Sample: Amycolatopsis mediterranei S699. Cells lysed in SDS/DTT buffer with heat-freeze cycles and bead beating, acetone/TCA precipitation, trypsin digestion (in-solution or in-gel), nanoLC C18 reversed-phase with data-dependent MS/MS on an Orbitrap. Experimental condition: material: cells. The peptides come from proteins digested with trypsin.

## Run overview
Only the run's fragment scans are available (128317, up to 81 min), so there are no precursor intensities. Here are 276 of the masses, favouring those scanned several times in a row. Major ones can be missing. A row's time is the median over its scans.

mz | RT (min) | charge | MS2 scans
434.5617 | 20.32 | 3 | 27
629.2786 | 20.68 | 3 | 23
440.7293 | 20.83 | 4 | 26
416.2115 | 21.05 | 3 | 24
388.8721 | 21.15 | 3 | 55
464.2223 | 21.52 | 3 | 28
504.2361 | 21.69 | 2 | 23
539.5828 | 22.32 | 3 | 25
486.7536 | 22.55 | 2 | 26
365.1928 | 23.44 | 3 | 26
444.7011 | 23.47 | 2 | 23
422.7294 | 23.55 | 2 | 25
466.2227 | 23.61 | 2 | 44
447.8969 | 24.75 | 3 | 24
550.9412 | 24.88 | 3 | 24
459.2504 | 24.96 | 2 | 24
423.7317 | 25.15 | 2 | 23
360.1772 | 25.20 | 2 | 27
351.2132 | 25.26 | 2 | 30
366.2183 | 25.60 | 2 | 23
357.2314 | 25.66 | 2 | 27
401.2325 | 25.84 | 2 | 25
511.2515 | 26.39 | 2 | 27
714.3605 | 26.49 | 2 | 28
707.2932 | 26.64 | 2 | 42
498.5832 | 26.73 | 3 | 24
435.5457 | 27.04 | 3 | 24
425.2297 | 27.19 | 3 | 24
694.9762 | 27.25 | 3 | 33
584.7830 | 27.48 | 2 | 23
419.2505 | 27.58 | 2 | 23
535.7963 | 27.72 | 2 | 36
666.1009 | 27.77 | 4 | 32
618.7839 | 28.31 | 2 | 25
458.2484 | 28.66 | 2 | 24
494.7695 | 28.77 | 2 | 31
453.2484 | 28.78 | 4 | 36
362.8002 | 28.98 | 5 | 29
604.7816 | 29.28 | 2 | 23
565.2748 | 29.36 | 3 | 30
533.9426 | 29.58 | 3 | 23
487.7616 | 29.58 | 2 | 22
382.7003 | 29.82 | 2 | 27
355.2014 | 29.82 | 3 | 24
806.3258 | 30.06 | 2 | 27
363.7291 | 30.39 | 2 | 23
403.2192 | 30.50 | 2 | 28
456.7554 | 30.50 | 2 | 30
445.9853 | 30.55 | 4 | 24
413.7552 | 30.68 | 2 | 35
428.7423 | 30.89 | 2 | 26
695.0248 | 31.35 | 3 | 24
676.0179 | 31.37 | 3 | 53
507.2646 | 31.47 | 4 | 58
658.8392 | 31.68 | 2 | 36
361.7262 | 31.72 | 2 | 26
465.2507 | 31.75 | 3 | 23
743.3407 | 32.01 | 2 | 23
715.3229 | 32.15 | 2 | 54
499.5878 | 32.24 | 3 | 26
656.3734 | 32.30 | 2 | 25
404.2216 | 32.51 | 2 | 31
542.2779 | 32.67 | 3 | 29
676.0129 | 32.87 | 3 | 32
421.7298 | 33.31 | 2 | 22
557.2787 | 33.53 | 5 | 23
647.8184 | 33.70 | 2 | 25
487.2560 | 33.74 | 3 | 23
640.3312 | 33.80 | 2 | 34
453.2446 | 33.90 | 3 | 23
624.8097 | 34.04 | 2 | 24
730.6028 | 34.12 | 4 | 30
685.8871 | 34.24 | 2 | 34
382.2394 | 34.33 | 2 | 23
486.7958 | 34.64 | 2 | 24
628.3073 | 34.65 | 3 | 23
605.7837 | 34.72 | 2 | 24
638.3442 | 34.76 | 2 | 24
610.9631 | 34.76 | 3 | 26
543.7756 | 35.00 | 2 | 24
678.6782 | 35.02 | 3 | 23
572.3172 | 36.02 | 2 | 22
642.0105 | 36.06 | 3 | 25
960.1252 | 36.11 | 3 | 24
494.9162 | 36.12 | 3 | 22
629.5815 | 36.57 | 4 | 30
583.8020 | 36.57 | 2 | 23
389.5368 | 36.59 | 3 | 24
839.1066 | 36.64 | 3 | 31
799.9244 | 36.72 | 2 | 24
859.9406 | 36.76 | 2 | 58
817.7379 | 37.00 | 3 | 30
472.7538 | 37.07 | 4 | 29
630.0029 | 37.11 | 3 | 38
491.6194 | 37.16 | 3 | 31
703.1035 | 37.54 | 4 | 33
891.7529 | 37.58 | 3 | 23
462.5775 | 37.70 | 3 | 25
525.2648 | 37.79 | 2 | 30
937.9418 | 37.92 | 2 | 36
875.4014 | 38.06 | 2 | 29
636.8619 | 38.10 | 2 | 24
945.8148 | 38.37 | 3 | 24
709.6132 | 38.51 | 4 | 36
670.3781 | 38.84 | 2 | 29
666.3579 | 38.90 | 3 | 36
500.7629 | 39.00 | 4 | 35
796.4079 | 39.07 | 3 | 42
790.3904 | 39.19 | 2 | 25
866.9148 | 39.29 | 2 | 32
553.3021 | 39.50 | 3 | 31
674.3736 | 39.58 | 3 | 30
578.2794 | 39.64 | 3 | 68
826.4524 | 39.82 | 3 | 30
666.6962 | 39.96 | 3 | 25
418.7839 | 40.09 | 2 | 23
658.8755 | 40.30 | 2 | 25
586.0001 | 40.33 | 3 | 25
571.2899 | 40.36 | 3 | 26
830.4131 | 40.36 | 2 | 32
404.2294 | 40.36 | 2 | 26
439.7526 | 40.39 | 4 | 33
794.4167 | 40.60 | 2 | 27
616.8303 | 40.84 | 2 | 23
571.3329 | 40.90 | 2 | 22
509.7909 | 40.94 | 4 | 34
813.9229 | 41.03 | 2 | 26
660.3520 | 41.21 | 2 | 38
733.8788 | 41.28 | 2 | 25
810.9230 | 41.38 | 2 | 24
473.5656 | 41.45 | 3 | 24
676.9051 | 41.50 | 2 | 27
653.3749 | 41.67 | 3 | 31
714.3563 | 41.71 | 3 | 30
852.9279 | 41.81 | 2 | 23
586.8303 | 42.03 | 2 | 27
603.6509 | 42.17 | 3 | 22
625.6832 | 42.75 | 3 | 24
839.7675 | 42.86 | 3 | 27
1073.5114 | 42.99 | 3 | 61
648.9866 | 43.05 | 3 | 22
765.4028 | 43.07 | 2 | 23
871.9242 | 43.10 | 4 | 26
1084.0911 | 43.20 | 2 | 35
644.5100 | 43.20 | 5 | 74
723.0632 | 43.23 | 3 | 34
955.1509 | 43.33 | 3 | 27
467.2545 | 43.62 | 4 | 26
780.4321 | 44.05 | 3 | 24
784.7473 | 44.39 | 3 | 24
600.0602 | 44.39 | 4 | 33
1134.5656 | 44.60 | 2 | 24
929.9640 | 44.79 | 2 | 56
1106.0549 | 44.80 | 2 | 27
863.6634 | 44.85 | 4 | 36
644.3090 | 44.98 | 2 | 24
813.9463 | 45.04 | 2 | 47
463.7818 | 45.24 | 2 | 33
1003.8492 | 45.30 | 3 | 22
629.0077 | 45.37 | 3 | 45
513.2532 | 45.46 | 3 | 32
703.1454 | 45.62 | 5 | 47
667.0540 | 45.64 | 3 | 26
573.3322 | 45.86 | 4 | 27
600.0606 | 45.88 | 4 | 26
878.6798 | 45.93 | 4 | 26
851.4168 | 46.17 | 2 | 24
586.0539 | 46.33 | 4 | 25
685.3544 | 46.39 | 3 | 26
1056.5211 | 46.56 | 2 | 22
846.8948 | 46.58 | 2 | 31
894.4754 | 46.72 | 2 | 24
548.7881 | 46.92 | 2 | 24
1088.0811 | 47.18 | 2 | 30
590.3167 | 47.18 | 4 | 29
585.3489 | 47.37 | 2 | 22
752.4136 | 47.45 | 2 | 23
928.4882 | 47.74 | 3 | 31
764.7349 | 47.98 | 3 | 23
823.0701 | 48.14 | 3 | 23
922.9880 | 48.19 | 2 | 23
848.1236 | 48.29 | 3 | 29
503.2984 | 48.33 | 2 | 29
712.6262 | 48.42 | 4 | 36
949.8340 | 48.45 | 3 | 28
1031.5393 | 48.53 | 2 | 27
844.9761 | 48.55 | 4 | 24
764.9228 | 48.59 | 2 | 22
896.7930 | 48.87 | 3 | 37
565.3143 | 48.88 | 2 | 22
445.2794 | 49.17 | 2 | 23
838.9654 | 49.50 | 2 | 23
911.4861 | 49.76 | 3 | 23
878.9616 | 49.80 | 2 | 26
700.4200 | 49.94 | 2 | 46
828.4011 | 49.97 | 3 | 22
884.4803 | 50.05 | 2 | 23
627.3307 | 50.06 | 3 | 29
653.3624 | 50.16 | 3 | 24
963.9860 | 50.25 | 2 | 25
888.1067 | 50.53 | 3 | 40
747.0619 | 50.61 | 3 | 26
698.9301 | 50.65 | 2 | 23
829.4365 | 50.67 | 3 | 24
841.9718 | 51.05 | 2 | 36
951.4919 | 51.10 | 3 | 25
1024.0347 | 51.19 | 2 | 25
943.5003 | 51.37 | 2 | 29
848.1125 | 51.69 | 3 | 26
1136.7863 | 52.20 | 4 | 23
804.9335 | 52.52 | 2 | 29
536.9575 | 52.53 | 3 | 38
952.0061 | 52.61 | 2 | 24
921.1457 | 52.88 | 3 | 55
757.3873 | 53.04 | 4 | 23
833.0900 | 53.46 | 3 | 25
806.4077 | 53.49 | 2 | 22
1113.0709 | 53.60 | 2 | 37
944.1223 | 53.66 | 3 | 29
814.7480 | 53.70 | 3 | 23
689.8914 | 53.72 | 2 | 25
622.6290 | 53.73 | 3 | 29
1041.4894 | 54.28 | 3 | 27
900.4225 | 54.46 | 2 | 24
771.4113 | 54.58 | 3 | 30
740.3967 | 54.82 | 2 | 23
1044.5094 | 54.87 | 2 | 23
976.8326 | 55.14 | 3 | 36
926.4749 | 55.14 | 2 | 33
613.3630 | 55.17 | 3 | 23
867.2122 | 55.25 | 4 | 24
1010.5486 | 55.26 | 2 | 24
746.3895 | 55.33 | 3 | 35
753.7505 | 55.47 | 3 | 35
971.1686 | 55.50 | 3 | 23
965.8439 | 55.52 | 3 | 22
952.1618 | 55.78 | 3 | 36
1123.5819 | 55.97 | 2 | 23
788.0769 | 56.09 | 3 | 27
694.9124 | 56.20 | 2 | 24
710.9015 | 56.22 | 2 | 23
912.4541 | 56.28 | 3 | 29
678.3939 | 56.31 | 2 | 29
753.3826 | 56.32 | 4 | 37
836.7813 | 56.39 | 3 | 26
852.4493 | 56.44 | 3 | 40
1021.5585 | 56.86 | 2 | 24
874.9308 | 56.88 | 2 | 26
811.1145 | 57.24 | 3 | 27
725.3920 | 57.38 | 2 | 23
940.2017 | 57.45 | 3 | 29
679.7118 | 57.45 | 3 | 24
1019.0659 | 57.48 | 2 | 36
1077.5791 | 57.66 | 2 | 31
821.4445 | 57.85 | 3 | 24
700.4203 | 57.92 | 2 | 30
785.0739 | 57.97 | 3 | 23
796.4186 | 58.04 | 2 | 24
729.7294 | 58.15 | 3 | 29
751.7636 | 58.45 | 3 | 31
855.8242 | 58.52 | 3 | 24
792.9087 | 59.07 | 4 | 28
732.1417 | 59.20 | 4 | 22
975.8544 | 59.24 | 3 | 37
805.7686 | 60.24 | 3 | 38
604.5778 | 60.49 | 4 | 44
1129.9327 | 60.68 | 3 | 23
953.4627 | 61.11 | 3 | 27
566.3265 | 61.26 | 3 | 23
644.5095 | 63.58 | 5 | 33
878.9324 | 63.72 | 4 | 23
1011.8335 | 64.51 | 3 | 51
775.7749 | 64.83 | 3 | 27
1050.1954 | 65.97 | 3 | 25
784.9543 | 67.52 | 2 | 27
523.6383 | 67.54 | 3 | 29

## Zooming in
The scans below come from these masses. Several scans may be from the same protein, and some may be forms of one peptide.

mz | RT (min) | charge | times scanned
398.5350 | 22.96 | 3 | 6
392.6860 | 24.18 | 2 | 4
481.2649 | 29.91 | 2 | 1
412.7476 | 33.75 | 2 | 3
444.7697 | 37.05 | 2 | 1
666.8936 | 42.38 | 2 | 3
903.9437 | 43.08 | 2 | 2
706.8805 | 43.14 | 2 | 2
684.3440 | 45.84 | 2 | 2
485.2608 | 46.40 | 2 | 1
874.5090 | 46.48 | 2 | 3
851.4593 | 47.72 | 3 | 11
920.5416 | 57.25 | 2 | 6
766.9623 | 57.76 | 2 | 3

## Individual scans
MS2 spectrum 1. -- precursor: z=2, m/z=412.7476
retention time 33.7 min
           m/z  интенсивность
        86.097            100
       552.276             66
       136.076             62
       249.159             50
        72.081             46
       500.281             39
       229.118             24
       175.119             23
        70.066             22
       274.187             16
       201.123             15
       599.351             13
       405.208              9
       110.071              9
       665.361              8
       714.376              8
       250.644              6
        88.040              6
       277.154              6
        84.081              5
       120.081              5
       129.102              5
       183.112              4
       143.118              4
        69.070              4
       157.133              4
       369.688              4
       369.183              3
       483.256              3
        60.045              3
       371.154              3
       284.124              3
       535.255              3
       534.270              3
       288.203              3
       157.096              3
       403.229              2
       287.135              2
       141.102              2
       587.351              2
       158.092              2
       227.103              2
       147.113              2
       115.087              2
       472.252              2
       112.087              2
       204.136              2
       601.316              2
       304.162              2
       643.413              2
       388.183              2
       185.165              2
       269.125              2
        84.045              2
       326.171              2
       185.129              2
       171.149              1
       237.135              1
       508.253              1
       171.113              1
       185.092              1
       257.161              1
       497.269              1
Interpreted peaks: none
Peptide: not identified

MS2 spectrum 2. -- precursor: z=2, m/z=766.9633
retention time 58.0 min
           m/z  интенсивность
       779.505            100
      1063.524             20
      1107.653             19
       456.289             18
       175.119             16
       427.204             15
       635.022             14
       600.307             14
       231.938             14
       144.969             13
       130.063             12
Interpreted peaks: 175.12 [y1 +R], 456.29 [y4 +PIA], 779.51 [y7 +PII], 1107.65 [y10 +NDV]
Peptide: LALQNDVPIIPIAR - good
Source protein: 1-acyl-sn-glycerol-3-phosphate acyltransferase (RAM_08785, A0A9R0NTA6)

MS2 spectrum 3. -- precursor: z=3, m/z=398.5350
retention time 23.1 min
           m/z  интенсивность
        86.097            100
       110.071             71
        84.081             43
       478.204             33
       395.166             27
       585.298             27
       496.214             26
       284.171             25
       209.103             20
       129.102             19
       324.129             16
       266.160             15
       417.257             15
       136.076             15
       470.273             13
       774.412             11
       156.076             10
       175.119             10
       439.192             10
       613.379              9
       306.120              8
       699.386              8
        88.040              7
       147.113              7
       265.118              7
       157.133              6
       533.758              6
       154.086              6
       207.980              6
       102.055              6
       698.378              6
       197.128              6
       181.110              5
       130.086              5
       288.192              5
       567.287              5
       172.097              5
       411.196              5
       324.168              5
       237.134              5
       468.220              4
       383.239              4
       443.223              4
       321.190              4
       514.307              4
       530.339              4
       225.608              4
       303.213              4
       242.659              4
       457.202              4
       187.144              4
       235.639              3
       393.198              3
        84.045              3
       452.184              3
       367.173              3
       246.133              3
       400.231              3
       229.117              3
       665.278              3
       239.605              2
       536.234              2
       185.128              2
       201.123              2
Interpreted peaks: 147.11 [y1 +K], 284.17 [y2 +H], 383.24 [y3 +V], 470.27 [y4 +S], 235.64 [y4++], 585.30 [y5 +D], 698.38 [y6 +L], 209.10 [b2 +HA], 324.13 [b3 +D], 395.17 [b4 +A], 496.21 [b5 +T], 129.10 [y1-H2O], 130.09 [y1-NH3], 266.16 [y2-H2O], 567.29 [y5-H2O], 306.12 [b3-H2O], 478.20 [b5-H2O], 239.61 [b5-H2O++], 181.11 [a2], 367.17 [a4], 468.22 [a5], 201.12 [int LD-CO], 229.12 [int LD], 237.13 [int VH], 324.17 [int SVH], 439.19 [int DSVH], 84.08 [immonium K-NH3], 86.10 [immonium L/I], 88.04 [immonium D], 110.07 [immonium H]
Peptide: HADATLDSVHK - firm
Source protein: Histidinol-phosphate aminotransferase (hisC, A0A9R0U7L1)
Likely also present: KYEDEINKR, charge 3, m/z 398.88; its peaks: 175.12 [y1], 303.21 [y2], 417.26 [y3], 530.34 [y4], 536.23 [b4], 665.28 [b5], 774.41 [y6]

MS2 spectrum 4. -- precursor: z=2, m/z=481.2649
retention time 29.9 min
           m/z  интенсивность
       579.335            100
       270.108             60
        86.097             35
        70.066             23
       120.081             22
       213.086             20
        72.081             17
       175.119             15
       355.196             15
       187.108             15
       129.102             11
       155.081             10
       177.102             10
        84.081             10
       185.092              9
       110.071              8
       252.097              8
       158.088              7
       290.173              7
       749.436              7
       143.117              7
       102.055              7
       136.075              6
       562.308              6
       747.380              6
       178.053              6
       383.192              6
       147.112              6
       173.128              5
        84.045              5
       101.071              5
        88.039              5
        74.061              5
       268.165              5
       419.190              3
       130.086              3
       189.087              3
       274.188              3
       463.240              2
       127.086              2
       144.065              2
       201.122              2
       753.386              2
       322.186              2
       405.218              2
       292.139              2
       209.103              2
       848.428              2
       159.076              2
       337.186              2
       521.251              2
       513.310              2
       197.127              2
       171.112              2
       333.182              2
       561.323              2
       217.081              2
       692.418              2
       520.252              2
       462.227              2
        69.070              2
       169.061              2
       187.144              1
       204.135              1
Interpreted peaks: 175.12 [y1 +R], 579.34 [y5], 290.17 [y5++], 692.42 [y6 +I], 749.44 [y7 +G], 213.09 [b2 +DP], 270.11 [b3 +G], 383.19 [b4 +I], 562.31 [y5-NH3], 252.10 [b3-H2O], 88.04 [a1], 185.09 [a2], 355.20 [a4], 127.09 [int PG-CO], 143.12 [int GI-CO], 155.08 [int PG], 171.11 [int GI], 268.17 [int PGI], 292.14 [int PGH], 70.07 [immonium P], 86.10 [immonium L/I], 110.07 [immonium H]
Peptide: DPGIPGHLR - firm
Source protein: Histidinol-phosphate aminotransferase (hisC, A0A9R0U7L1)

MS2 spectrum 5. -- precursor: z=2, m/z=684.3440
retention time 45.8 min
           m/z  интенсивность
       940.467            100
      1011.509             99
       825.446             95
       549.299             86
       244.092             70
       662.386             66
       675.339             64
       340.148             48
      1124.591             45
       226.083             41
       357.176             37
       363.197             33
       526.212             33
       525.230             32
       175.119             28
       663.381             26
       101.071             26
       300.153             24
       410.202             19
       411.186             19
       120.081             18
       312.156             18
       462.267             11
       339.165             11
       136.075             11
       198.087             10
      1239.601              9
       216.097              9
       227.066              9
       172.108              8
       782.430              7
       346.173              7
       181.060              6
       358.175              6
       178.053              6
Interpreted peaks: 175.12 [y1 +R], 363.20 [y3 +ST], 462.27 [y4 +V], 549.30 [y5 +S], 662.39 [y6 +L], 825.45 [y7 +Y], 940.47 [y8 +D], 1011.51 [y9 +A], 1124.59 [y10 +L], 244.09 [b2 +QD], 357.18 [b3 +L], 346.17 [y3-NH3], 226.08 [b2-H2O], 227.07 [b2-NH3], 339.17 [b3-H2O], 340.15 [b3-NH3], 410.20 [b4-H2O], 411.19 [b4-NH3], 525.23 [b5-H2O], 526.21 [b5-NH3], 101.07 [a1], 216.10 [a2], 675.34 [p-H2O++], 300.15 [int DLA], 136.08 [immonium Y]
Peptide: QDLADYLSVSTR - firm
Source protein: Histidinol-phosphate aminotransferase (hisC, A0A9R0U7L1)

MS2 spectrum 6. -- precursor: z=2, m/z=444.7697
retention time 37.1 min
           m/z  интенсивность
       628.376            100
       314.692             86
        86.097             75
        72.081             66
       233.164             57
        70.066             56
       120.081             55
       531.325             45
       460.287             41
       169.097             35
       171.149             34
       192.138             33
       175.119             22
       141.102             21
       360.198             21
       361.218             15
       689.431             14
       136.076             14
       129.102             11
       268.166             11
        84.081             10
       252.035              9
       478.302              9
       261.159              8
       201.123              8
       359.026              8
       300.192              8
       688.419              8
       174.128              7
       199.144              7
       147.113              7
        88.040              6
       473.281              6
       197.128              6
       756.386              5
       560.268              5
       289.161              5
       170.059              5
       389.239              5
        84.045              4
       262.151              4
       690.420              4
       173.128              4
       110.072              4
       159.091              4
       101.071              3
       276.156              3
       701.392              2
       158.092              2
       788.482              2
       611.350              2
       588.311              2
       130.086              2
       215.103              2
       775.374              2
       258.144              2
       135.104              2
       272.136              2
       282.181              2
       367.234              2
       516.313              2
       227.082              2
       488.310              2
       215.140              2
Interpreted peaks: 175.12 [y1 +R], 262.15 [y2 +S], 361.22 [y3 +V], 460.29 [y4 +V], 531.33 [y5 +A], 628.38 [y6 +P], 314.69 [y6++], 261.16 [b2 +FL], 158.09 [y1-NH3], 611.35 [y6-NH3], 233.16 [a2], 141.10 [int PA-CO], 169.10 [int PA], 171.15 [int VV-CO], 199.14 [int VV], 268.17 [int PAV], 282.18 [int LPA], 367.23 [int PAVV], 70.07 [immonium P], 72.08 [immonium V], 86.10 [immonium L/I], 120.08 [immonium F]
Peptide: FLPAVVSR - firm
Source protein: Uncharacterized protein (RAM_17480, A0A9R0NWK5)

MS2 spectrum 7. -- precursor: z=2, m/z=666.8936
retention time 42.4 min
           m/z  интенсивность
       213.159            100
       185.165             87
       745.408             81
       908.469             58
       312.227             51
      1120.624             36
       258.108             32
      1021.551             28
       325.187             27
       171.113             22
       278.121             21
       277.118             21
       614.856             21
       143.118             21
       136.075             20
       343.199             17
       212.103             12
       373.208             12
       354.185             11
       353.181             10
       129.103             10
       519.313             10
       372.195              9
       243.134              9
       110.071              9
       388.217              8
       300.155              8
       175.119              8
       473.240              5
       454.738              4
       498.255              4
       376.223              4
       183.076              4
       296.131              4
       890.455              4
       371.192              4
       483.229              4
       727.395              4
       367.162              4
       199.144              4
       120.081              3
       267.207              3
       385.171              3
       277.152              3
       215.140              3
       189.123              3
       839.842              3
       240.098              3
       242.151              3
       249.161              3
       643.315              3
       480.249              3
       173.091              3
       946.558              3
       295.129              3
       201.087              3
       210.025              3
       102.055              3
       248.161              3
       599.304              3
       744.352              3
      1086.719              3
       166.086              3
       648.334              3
Interpreted peaks: 248.16 [y2 +TK], 519.31 [y5 +GTI], 745.41 [y7 +PE], 373.21 [y7++], 908.47 [y8 +Y], 454.74 [y8++], 1021.55 [y9 +I], 1120.62 [y10 +V], 213.16 [b2 +IV], 312.23 [b3 +V], 129.10 [y1-H2O], 727.40 [y7-H2O], 890.46 [y8-H2O], 185.17 [a2], 199.14 [int VV], 215.14 [int TI], 249.16 [int IY-CO], 277.15 [int IY], 376.22 [int VIY], 385.17 [int PEGT], 498.26 [int PEGTI], 599.30 [int PEGTIT], 102.06 [immonium E], 136.08 [immonium Y]
Peptide: IVVIYPEGTITK - firm
Source protein: 1-acyl-sn-glycerol-3-phosphate acyltransferase (RAM_08785, A0A9R0NTA6)

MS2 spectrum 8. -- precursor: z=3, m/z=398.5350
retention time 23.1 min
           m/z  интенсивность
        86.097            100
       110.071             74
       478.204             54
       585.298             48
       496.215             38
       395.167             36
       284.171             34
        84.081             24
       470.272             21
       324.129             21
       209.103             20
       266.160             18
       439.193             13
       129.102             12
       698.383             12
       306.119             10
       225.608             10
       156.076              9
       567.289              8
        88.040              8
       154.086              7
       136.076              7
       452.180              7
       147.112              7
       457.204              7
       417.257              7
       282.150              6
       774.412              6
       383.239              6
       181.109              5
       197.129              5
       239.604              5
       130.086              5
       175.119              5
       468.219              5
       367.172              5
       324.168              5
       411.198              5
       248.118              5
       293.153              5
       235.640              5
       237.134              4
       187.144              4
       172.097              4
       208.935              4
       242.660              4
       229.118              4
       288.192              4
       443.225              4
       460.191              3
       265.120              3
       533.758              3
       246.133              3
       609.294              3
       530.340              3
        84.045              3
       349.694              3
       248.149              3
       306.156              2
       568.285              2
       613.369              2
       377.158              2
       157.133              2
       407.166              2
Same precursor as scan 3 and at about the same time. Recurring here: that scan's b5, y1, y2, y3, y4, y4++, y5 and y6.
Interpreted peaks: 147.11 [y1 +K], 284.17 [y2 +H], 383.24 [y3 +V], 470.27 [y4 +S], 235.64 [y4++], 585.30 [y5 +D], 293.15 [y5++], 698.38 [y6 +L], 349.69 [y6++], 209.10 [b2 +HA], 324.13 [b3 +D], 395.17 [b4 +A], 496.22 [b5 +T], 609.29 [b6 +L], 129.10 [y1-H2O], 130.09 [y1-NH3], 266.16 [y2-H2O], 567.29 [y5-H2O], 306.12 [b3-H2O], 377.16 [b4-H2O], 478.20 [b5-H2O], 239.60 [b5-H2O++], 181.11 [a2], 367.17 [a4], 468.22 [a5], 229.12 [int LD], 237.13 [int VH], 306.16 [int SVH-H2O], 324.17 [int SVH], 439.19 [int DSVH], 84.08 [immonium K-NH3], 86.10 [immonium L/I], 88.04 [immonium D], 110.07 [immonium H]
Peptide: HADATLDSVHK - firm
Source protein: Histidinol-phosphate aminotransferase (hisC, A0A9R0U7L1)

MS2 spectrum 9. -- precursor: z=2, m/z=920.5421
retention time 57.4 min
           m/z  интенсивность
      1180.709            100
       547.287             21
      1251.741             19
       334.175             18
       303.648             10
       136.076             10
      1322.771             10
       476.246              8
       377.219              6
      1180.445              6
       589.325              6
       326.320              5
Interpreted peaks: 1180.71 [y11], 1251.74 [y12 +A], 1322.77 [y13 +A], 334.18 [b3 +LGY], 589.33 [b6 +LAA], 136.08 [immonium Y]
Peptide: LGYLAAAPAVVDALQLVR - tentative
Source protein: Histidinol-phosphate aminotransferase (hisC, A0A9R0U7L1), if the peptide is right

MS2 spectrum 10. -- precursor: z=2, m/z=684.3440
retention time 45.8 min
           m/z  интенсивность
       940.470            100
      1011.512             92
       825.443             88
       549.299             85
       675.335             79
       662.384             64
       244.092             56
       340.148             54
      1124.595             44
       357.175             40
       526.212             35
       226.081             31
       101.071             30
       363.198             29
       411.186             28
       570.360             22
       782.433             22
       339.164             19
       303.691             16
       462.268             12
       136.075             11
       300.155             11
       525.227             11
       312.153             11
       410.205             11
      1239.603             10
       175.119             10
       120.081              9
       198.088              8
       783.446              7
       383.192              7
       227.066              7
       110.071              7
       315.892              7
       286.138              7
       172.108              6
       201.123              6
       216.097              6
The same precursor as scan 5 and at about the same time. Recurring here: that scan's y3, y4, y5, y6, y7, y8, y9 and y10.
Interpreted peaks: 175.12 [y1 +R], 363.20 [y3 +ST], 462.27 [y4 +V], 549.30 [y5 +S], 662.38 [y6 +L], 825.44 [y7 +Y], 940.47 [y8 +D], 1011.51 [y9 +A], 1124.60 [y10 +L], 1239.60 [y11 +D], 244.09 [b2 +QD], 357.18 [b3 +L], 226.08 [b2-H2O], 227.07 [b2-NH3], 339.16 [b3-H2O], 340.15 [b3-NH3], 410.21 [b4-H2O], 411.19 [b4-NH3], 525.23 [b5-H2O], 526.21 [b5-NH3], 101.07 [a1], 216.10 [a2], 675.34 [p-H2O++], 201.12 [int LS], 300.16 [int DLA], 136.08 [immonium Y]
Peptide: QDLADYLSVSTR - firm
Source protein: Histidinol-phosphate aminotransferase (hisC, A0A9R0U7L1)

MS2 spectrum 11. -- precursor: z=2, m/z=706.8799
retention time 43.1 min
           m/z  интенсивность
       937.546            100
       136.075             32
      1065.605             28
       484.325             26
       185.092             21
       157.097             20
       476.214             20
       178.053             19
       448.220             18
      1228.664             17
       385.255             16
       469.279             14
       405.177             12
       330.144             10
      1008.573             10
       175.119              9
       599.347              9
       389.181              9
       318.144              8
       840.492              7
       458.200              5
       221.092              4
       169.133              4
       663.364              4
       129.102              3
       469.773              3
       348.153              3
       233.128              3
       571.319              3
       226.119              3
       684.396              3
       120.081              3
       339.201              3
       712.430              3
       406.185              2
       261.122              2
Interpreted peaks: 175.12 [y1 +R], 385.26 [y3 +PI], 484.33 [y4 +V], 599.35 [y5 +D], 712.43 [y6 +L], 840.49 [y7 +Q], 937.55 [y8 +P], 469.28 [y8++], 1065.61 [y10 +GA], 1228.66 [y11 +Y], 663.36 [y12++ +P], 185.09 [b2 +SP], 348.15 [b3 +Y], 405.18 [b4 +G], 476.21 [b5 +A], 330.14 [b3-H2O], 458.20 [b5-H2O], 157.10 [a2], 448.22 [a5], 221.09 [int YG], 226.12 [int PQ], 233.13 [int PY-CO], 261.12 [int PY], 318.14 [int PYG], 339.20 [int PQL], 389.18 [int PYGA], 136.08 [immonium Y]
Peptide: SPYGAPQLDVPIR - firm
Source protein: Histidinol-phosphate aminotransferase (hisC, A0A9R0U7L1)

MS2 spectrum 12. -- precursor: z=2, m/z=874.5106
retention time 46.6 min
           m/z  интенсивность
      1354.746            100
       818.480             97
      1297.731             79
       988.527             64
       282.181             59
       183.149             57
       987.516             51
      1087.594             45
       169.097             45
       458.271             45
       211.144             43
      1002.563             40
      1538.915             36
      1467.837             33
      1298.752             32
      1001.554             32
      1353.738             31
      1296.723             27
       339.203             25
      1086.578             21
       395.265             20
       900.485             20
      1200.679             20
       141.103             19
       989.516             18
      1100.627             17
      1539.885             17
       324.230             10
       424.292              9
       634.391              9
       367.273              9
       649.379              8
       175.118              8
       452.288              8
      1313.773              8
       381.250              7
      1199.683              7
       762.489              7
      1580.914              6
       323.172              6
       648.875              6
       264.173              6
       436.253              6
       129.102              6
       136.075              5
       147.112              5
Interpreted peaks: 175.12 [y1 +R], 458.27 [y4 +PVS], 900.49 [y9], 987.52 [y10 +S], 1086.58 [y11 +V], 1199.68 [y12 +I], 1296.72 [y13 +P], 648.88 [y13++], 1353.74 [y14 +G], 169.10 [b2 +AP], 282.18 [b3 +I], 395.27 [b4 +L], 452.29 [b5 +G], 264.17 [b3-H2O], 141.10 [a2], 424.29 [a5], 324.23 [int PIL], 339.20 [int QIP], 381.25 [int PILG], 649.38 [y13++ M+1]
Peptide: APILGPIVSGSGQIPVSR - firm
Source protein: 1-acyl-sn-glycerol-3-phosphate acyltransferase (RAM_08785, A0A9R0NTA6)

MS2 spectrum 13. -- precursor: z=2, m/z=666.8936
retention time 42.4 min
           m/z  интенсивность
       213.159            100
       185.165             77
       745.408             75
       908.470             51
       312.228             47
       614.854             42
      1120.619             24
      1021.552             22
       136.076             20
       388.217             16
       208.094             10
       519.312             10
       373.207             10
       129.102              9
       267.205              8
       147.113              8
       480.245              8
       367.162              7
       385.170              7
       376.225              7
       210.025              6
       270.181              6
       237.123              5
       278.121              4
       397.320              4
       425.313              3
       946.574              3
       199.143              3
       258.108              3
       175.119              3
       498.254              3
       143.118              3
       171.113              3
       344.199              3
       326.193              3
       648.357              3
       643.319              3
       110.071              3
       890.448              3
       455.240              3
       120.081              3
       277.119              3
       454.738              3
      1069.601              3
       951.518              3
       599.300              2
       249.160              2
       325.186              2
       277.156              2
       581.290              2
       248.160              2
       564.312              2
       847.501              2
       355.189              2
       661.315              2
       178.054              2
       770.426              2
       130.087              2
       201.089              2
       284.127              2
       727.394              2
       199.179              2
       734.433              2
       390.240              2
The same precursor as scan 7 and at about the same time. The peaks in common include that scan's y2, y5, y7, y7++, y8, y8++, y9 and y10.
Interpreted peaks: 147.11 [y1 +K], 248.16 [y2 +T], 519.31 [y5 +GTI], 648.36 [y6 +E], 745.41 [y7 +P], 373.21 [y7++], 908.47 [y8 +Y], 454.74 [y8++], 1021.55 [y9 +I], 1120.62 [y10 +V], 213.16 [b2 +IV], 312.23 [b3 +V], 425.31 [b4 +I], 129.10 [y1-H2O], 130.09 [y1-NH3], 727.39 [y7-H2O], 185.17 [a2], 199.14 [int VV], 249.16 [int IY-CO], 277.16 [int IY], 376.23 [int VIY], 385.17 [int PEGT], 498.25 [int PEGTI], 599.30 [int PEGTIT], 136.08 [immonium Y], 455.24 [y8++ M+1]
Peptide: IVVIYPEGTITK - firm
Source protein: 1-acyl-sn-glycerol-3-phosphate acyltransferase (RAM_08785, A0A9R0NTA6)

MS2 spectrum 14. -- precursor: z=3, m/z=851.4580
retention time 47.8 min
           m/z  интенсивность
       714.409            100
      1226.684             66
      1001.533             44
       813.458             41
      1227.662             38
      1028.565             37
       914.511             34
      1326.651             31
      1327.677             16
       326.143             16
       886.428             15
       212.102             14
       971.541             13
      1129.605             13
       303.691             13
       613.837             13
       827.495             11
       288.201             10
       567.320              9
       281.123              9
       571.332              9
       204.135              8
Interpreted peaks: 288.20 [y2 +LR], 714.41 [y6], 827.50 [y7 +I], 971.54 [y9 +GS], 1028.57 [y10 +G], 1129.61 [y11 +T], 613.84 [y12++ +P], 567.32 [b5], 813.46 [b7 +FV], 914.51 [b8 +T], 1001.53 [b9 +S], 212.10 [int PN], 326.14 [int PNN]
Peptide: RPDVVFVTSPNNPTGGSIPLSELR - good
Source protein: Histidinol-phosphate aminotransferase (hisC, A0A9R0U7L1)

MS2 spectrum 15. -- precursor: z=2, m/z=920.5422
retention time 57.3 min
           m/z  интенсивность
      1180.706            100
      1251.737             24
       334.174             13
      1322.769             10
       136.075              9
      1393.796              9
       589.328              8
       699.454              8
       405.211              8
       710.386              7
Interpreted peaks: 699.45 [y6], 1180.71 [y11], 1251.74 [y12 +A], 1322.77 [y13 +A], 1393.80 [y14 +A], 334.17 [b3 +LGY], 589.33 [b6 +LAA], 405.21 [int GYLA], 136.08 [immonium Y]
Peptide: LGYLAAAPAVVDALQLVR - good
Source protein: Histidinol-phosphate aminotransferase (hisC, A0A9R0U7L1)

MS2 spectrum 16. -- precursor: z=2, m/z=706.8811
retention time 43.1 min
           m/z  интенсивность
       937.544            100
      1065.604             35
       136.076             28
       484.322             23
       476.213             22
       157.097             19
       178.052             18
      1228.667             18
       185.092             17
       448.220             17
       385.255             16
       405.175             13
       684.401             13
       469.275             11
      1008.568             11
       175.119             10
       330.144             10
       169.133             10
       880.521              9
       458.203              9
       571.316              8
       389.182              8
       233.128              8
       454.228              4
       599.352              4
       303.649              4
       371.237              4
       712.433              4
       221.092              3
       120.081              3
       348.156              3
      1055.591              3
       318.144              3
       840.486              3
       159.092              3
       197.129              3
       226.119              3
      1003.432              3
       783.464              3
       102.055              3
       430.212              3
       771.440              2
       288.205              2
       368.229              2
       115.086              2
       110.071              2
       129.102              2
The same precursor as scan 11 and at about the same time. Shared peaks include that scan's y4, y5, y6, y7, y8, y8++, y10 and y11.
Interpreted peaks: 175.12 [y1 +R], 288.21 [y2 +I], 385.26 [y3 +P], 484.32 [y4 +V], 599.35 [y5 +D], 712.43 [y6 +L], 840.49 [y7 +Q], 937.54 [y8 +P], 469.28 [y8++], 1065.60 [y10 +GA], 1228.67 [y11 +Y], 185.09 [b2 +SP], 348.16 [b3 +Y], 405.18 [b4 +G], 476.21 [b5 +A], 368.23 [y3-NH3], 330.14 [b3-H2O], 458.20 [b5-H2O], 157.10 [a2], 448.22 [a5], 169.13 [int VP-CO], 197.13 [int VP], 221.09 [int YG], 226.12 [int PQ], 318.14 [int PYG], 389.18 [int PYGA], 454.23 [int PQLD], 136.08 [immonium Y]
Peptide: SPYGAPQLDVPIR - firm
Source protein: Histidinol-phosphate aminotransferase (hisC, A0A9R0U7L1)

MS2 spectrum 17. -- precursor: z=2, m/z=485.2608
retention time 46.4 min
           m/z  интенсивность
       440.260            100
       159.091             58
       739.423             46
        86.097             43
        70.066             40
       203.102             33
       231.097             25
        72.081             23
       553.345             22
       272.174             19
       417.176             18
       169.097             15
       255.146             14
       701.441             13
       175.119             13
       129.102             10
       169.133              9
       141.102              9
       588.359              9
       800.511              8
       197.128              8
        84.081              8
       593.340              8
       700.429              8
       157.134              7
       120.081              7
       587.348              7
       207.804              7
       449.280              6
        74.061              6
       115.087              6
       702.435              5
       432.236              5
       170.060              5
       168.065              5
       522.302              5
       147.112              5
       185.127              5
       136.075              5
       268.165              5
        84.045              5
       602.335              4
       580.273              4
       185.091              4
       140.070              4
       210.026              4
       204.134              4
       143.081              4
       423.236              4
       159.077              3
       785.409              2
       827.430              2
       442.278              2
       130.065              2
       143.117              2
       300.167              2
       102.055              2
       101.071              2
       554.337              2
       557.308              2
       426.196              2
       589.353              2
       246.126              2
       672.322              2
Interpreted peaks: 175.12 [y1 +R], 272.17 [y2 +P], 440.26 [y4 +PA], 553.35 [y5 +L], 739.42 [y6 +W], 231.10 [b2 +TE], 417.18 [b3 +W], 255.15 [y2-NH3], 423.24 [y4-NH3], 74.06 [a1], 203.10 [a2], 141.10 [int PA-CO], 169.10 [int PA], 300.17 [int WL], 70.07 [immonium P], 84.05 [immonium E-H2O], 86.10 [immonium L/I], 102.06 [immonium E], 159.09 [immonium W]
Peptide: TEWLPAPR - firm
Source protein: Histidinol-phosphate aminotransferase (hisC, A0A9R0U7L1)

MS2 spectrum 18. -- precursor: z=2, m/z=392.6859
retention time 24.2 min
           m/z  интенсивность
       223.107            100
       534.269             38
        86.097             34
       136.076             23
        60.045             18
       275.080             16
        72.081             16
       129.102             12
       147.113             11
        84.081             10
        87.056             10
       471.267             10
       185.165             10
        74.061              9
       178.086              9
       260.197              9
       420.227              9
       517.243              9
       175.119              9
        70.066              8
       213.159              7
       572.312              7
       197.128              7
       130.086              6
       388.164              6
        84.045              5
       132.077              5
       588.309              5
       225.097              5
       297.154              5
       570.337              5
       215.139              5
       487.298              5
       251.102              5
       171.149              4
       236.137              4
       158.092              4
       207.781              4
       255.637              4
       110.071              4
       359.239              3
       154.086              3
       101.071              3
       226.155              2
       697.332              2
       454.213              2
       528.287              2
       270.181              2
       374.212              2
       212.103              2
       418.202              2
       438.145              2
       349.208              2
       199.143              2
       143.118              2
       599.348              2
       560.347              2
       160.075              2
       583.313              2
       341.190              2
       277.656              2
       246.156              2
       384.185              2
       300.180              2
Interpreted peaks: none
Peptide: unknown

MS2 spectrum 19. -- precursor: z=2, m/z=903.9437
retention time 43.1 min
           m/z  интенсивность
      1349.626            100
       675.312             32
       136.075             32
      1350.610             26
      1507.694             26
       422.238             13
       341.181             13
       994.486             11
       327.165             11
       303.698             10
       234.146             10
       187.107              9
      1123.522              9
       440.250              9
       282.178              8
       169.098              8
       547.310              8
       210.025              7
Interpreted peaks: 234.15 [y2 +SK], 547.31 [y5 +LEA], 994.49 [y9], 1123.52 [y10 +E], 1349.63 [y12 +PE], 675.31 [y12++], 1507.69 [y14 +GT], 187.11 [b2 +VS], 169.10 [b2-H2O], 282.18 [b3-H2O], 440.25 [b5-H2O]
Peptide: VSIGTPEENDAFLEASK - good
Source protein: Histidinol-phosphate aminotransferase (hisC, A0A9R0U7L1)

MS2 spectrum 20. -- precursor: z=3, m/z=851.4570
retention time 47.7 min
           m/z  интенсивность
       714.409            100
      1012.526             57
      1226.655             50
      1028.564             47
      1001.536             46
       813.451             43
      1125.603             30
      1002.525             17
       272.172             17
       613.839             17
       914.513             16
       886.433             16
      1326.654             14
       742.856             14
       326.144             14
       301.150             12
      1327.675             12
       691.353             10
Same precursor as scan 14 and at about the same time. Shared peaks include that scan's b7, b8, b9, y6, y10 and y12++.
Interpreted peaks: 714.41 [y6], 1028.56 [y10], 1226.66 [y12 +PT], 613.84 [y12++], 813.45 [b7], 914.51 [b8 +T], 1001.54 [b9 +S], 1326.65 [b12 +PNN], 326.14 [int PNN]
Peptide: RPDVVFVTSPNNPTGGSIPLSELR - good
Source protein: Histidinol-phosphate aminotransferase (hisC, A0A9R0U7L1)

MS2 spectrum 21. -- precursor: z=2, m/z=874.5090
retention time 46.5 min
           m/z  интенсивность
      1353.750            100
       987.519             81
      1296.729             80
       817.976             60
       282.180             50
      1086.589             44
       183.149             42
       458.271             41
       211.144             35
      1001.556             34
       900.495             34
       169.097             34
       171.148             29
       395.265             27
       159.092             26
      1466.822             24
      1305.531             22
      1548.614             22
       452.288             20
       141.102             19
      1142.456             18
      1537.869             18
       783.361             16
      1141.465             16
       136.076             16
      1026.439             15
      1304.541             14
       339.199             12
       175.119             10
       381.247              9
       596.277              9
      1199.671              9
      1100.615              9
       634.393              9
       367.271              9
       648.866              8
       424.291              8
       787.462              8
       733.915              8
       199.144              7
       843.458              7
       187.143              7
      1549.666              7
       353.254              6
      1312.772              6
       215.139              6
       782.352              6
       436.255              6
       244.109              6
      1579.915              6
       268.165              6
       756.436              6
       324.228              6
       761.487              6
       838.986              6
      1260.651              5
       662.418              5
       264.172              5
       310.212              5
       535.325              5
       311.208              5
The same precursor as scan 12 and at about the same time. The peaks in common include scan 12's y4, y9, y10, y11, y12, y13, y13++ and y14.
Interpreted peaks: 175.12 [y1 +R], 458.27 [y4 +PVS], 756.44 [y7 +GQI], 900.50 [y9 +GS], 987.52 [y10 +S], 1086.59 [y11 +V], 1199.67 [y12 +I], 1296.73 [y13 +P], 648.87 [y13++], 1353.75 [y14 +G], 1466.82 [y15 +L], 733.92 [y15++], 1579.92 [y16 +I], 838.99 [y17++ +P], 169.10 [b2 +AP], 282.18 [b3 +I], 395.27 [b4 +L], 452.29 [b5 +G], 662.42 [b7 +PI], 761.49 [b8 +V], 264.17 [b3-H2O], 141.10 [a2], 367.27 [a4], 424.29 [a5], 183.15 [int PI-CO], 211.14 [int PI], 268.17 [int LGP], 310.21 [int PIV], 324.23 [int PIL], 339.20 [int QIP], 381.25 [int PILG]
Peptide: APILGPIVSGSGQIPVSR - firm
Source protein: 1-acyl-sn-glycerol-3-phosphate acyltransferase (RAM_08785, A0A9R0NTA6)

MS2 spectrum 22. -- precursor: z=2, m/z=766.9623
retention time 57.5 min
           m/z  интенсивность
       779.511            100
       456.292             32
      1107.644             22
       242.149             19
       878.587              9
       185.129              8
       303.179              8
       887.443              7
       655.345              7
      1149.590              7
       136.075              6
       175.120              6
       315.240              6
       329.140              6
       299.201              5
The same precursor as scan 2. The peaks in common include that scan's y1, y4, y7 and y10.
Interpreted peaks: 175.12 [y1 +R], 456.29 [y4 +PIA], 779.51 [y7 +PII], 878.59 [y8 +V], 1107.64 [y10 +ND], 185.13 [b2 +LA], 655.35 [b6], 242.15 [int LQ]
Peptide: LALQNDVPIIPIAR - good
Source protein: 1-acyl-sn-glycerol-3-phosphate acyltransferase (RAM_08785, A0A9R0NTA6)

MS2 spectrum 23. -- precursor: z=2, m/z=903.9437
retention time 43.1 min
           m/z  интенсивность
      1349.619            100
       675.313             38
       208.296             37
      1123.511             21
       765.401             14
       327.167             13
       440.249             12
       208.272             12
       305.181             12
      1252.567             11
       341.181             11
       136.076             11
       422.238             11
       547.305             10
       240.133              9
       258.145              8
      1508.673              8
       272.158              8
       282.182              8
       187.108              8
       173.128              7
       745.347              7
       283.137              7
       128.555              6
The same precursor as scan 19 and at about the same time. Recurring here: that scan's b2, y5, y10, y12 and y12++.
Interpreted peaks: 305.18 [y3 +ASK], 547.31 [y5 +LE], 765.40 [y7 +AF], 1123.51 [y10 +END], 1252.57 [y11 +E], 1349.62 [y12 +P], 675.31 [y12++], 187.11 [b2 +VS], 745.35 [y14-H2O++], 282.18 [b3-H2O], 440.25 [b5-H2O], 240.13 [int SIG-H2O], 258.15 [int SIG], 272.16 [int IGT]
Peptide: VSIGTPEENDAFLEASK - good
Source protein: Histidinol-phosphate aminotransferase (hisC, A0A9R0U7L1)

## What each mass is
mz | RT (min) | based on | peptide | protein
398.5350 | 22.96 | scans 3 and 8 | HADATLDSVHK | hisC
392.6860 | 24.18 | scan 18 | unknown | -
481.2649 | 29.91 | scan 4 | DPGIPGHLR | hisC
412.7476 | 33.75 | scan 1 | unknown | -
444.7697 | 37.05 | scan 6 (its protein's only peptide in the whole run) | FLPAVVSR | Uncharacterized protein (A0A9R0NWK5) (rests on one peptide)
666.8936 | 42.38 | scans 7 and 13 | IVVIYPEGTITK | 1-acyl-sn-glycerol-3-phosphate acyltransferase (A0A9R0NTA6)
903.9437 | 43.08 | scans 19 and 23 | VSIGTPEENDAFLEASK | hisC
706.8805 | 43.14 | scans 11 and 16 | SPYGAPQLDVPIR | hisC
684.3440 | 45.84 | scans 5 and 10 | QDLADYLSVSTR | hisC
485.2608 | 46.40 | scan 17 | TEWLPAPR | hisC
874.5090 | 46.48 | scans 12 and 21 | APILGPIVSGSGQIPVSR | 1-acyl-sn-glycerol-3-phosphate acyltransferase (A0A9R0NTA6)
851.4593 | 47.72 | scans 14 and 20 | RPDVVFVTSPNNPTGGSIPLSELR | hisC
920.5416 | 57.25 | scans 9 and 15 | LGYLAAAPAVVDALQLVR | hisC
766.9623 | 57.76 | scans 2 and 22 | LALQNDVPIIPIAR | 1-acyl-sn-glycerol-3-phosphate acyltransferase (A0A9R0NTA6)

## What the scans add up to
- Scans 2, 7, 12, 13, 21 and 22: 3 peptides of 1-acyl-sn-glycerol-3-phosphate acyltransferase (RAM_08785, A0A9R0NTA6). These scans cover residues 83-100, 121-132 and 148-161 of its 239 residues.
- Scans 3, 4, 5, 8, 10, 11, 14, 15, 16, 17, 19, 20 and 23: 8 peptides of Histidinol-phosphate aminotransferase (hisC, A0A9R0U7L1). These scans cover residues 22-34, 76-87, 138-145, 164-187, 240-257, 276-286 and 337-362 of its 366 residues. Scan 9 may belong here too.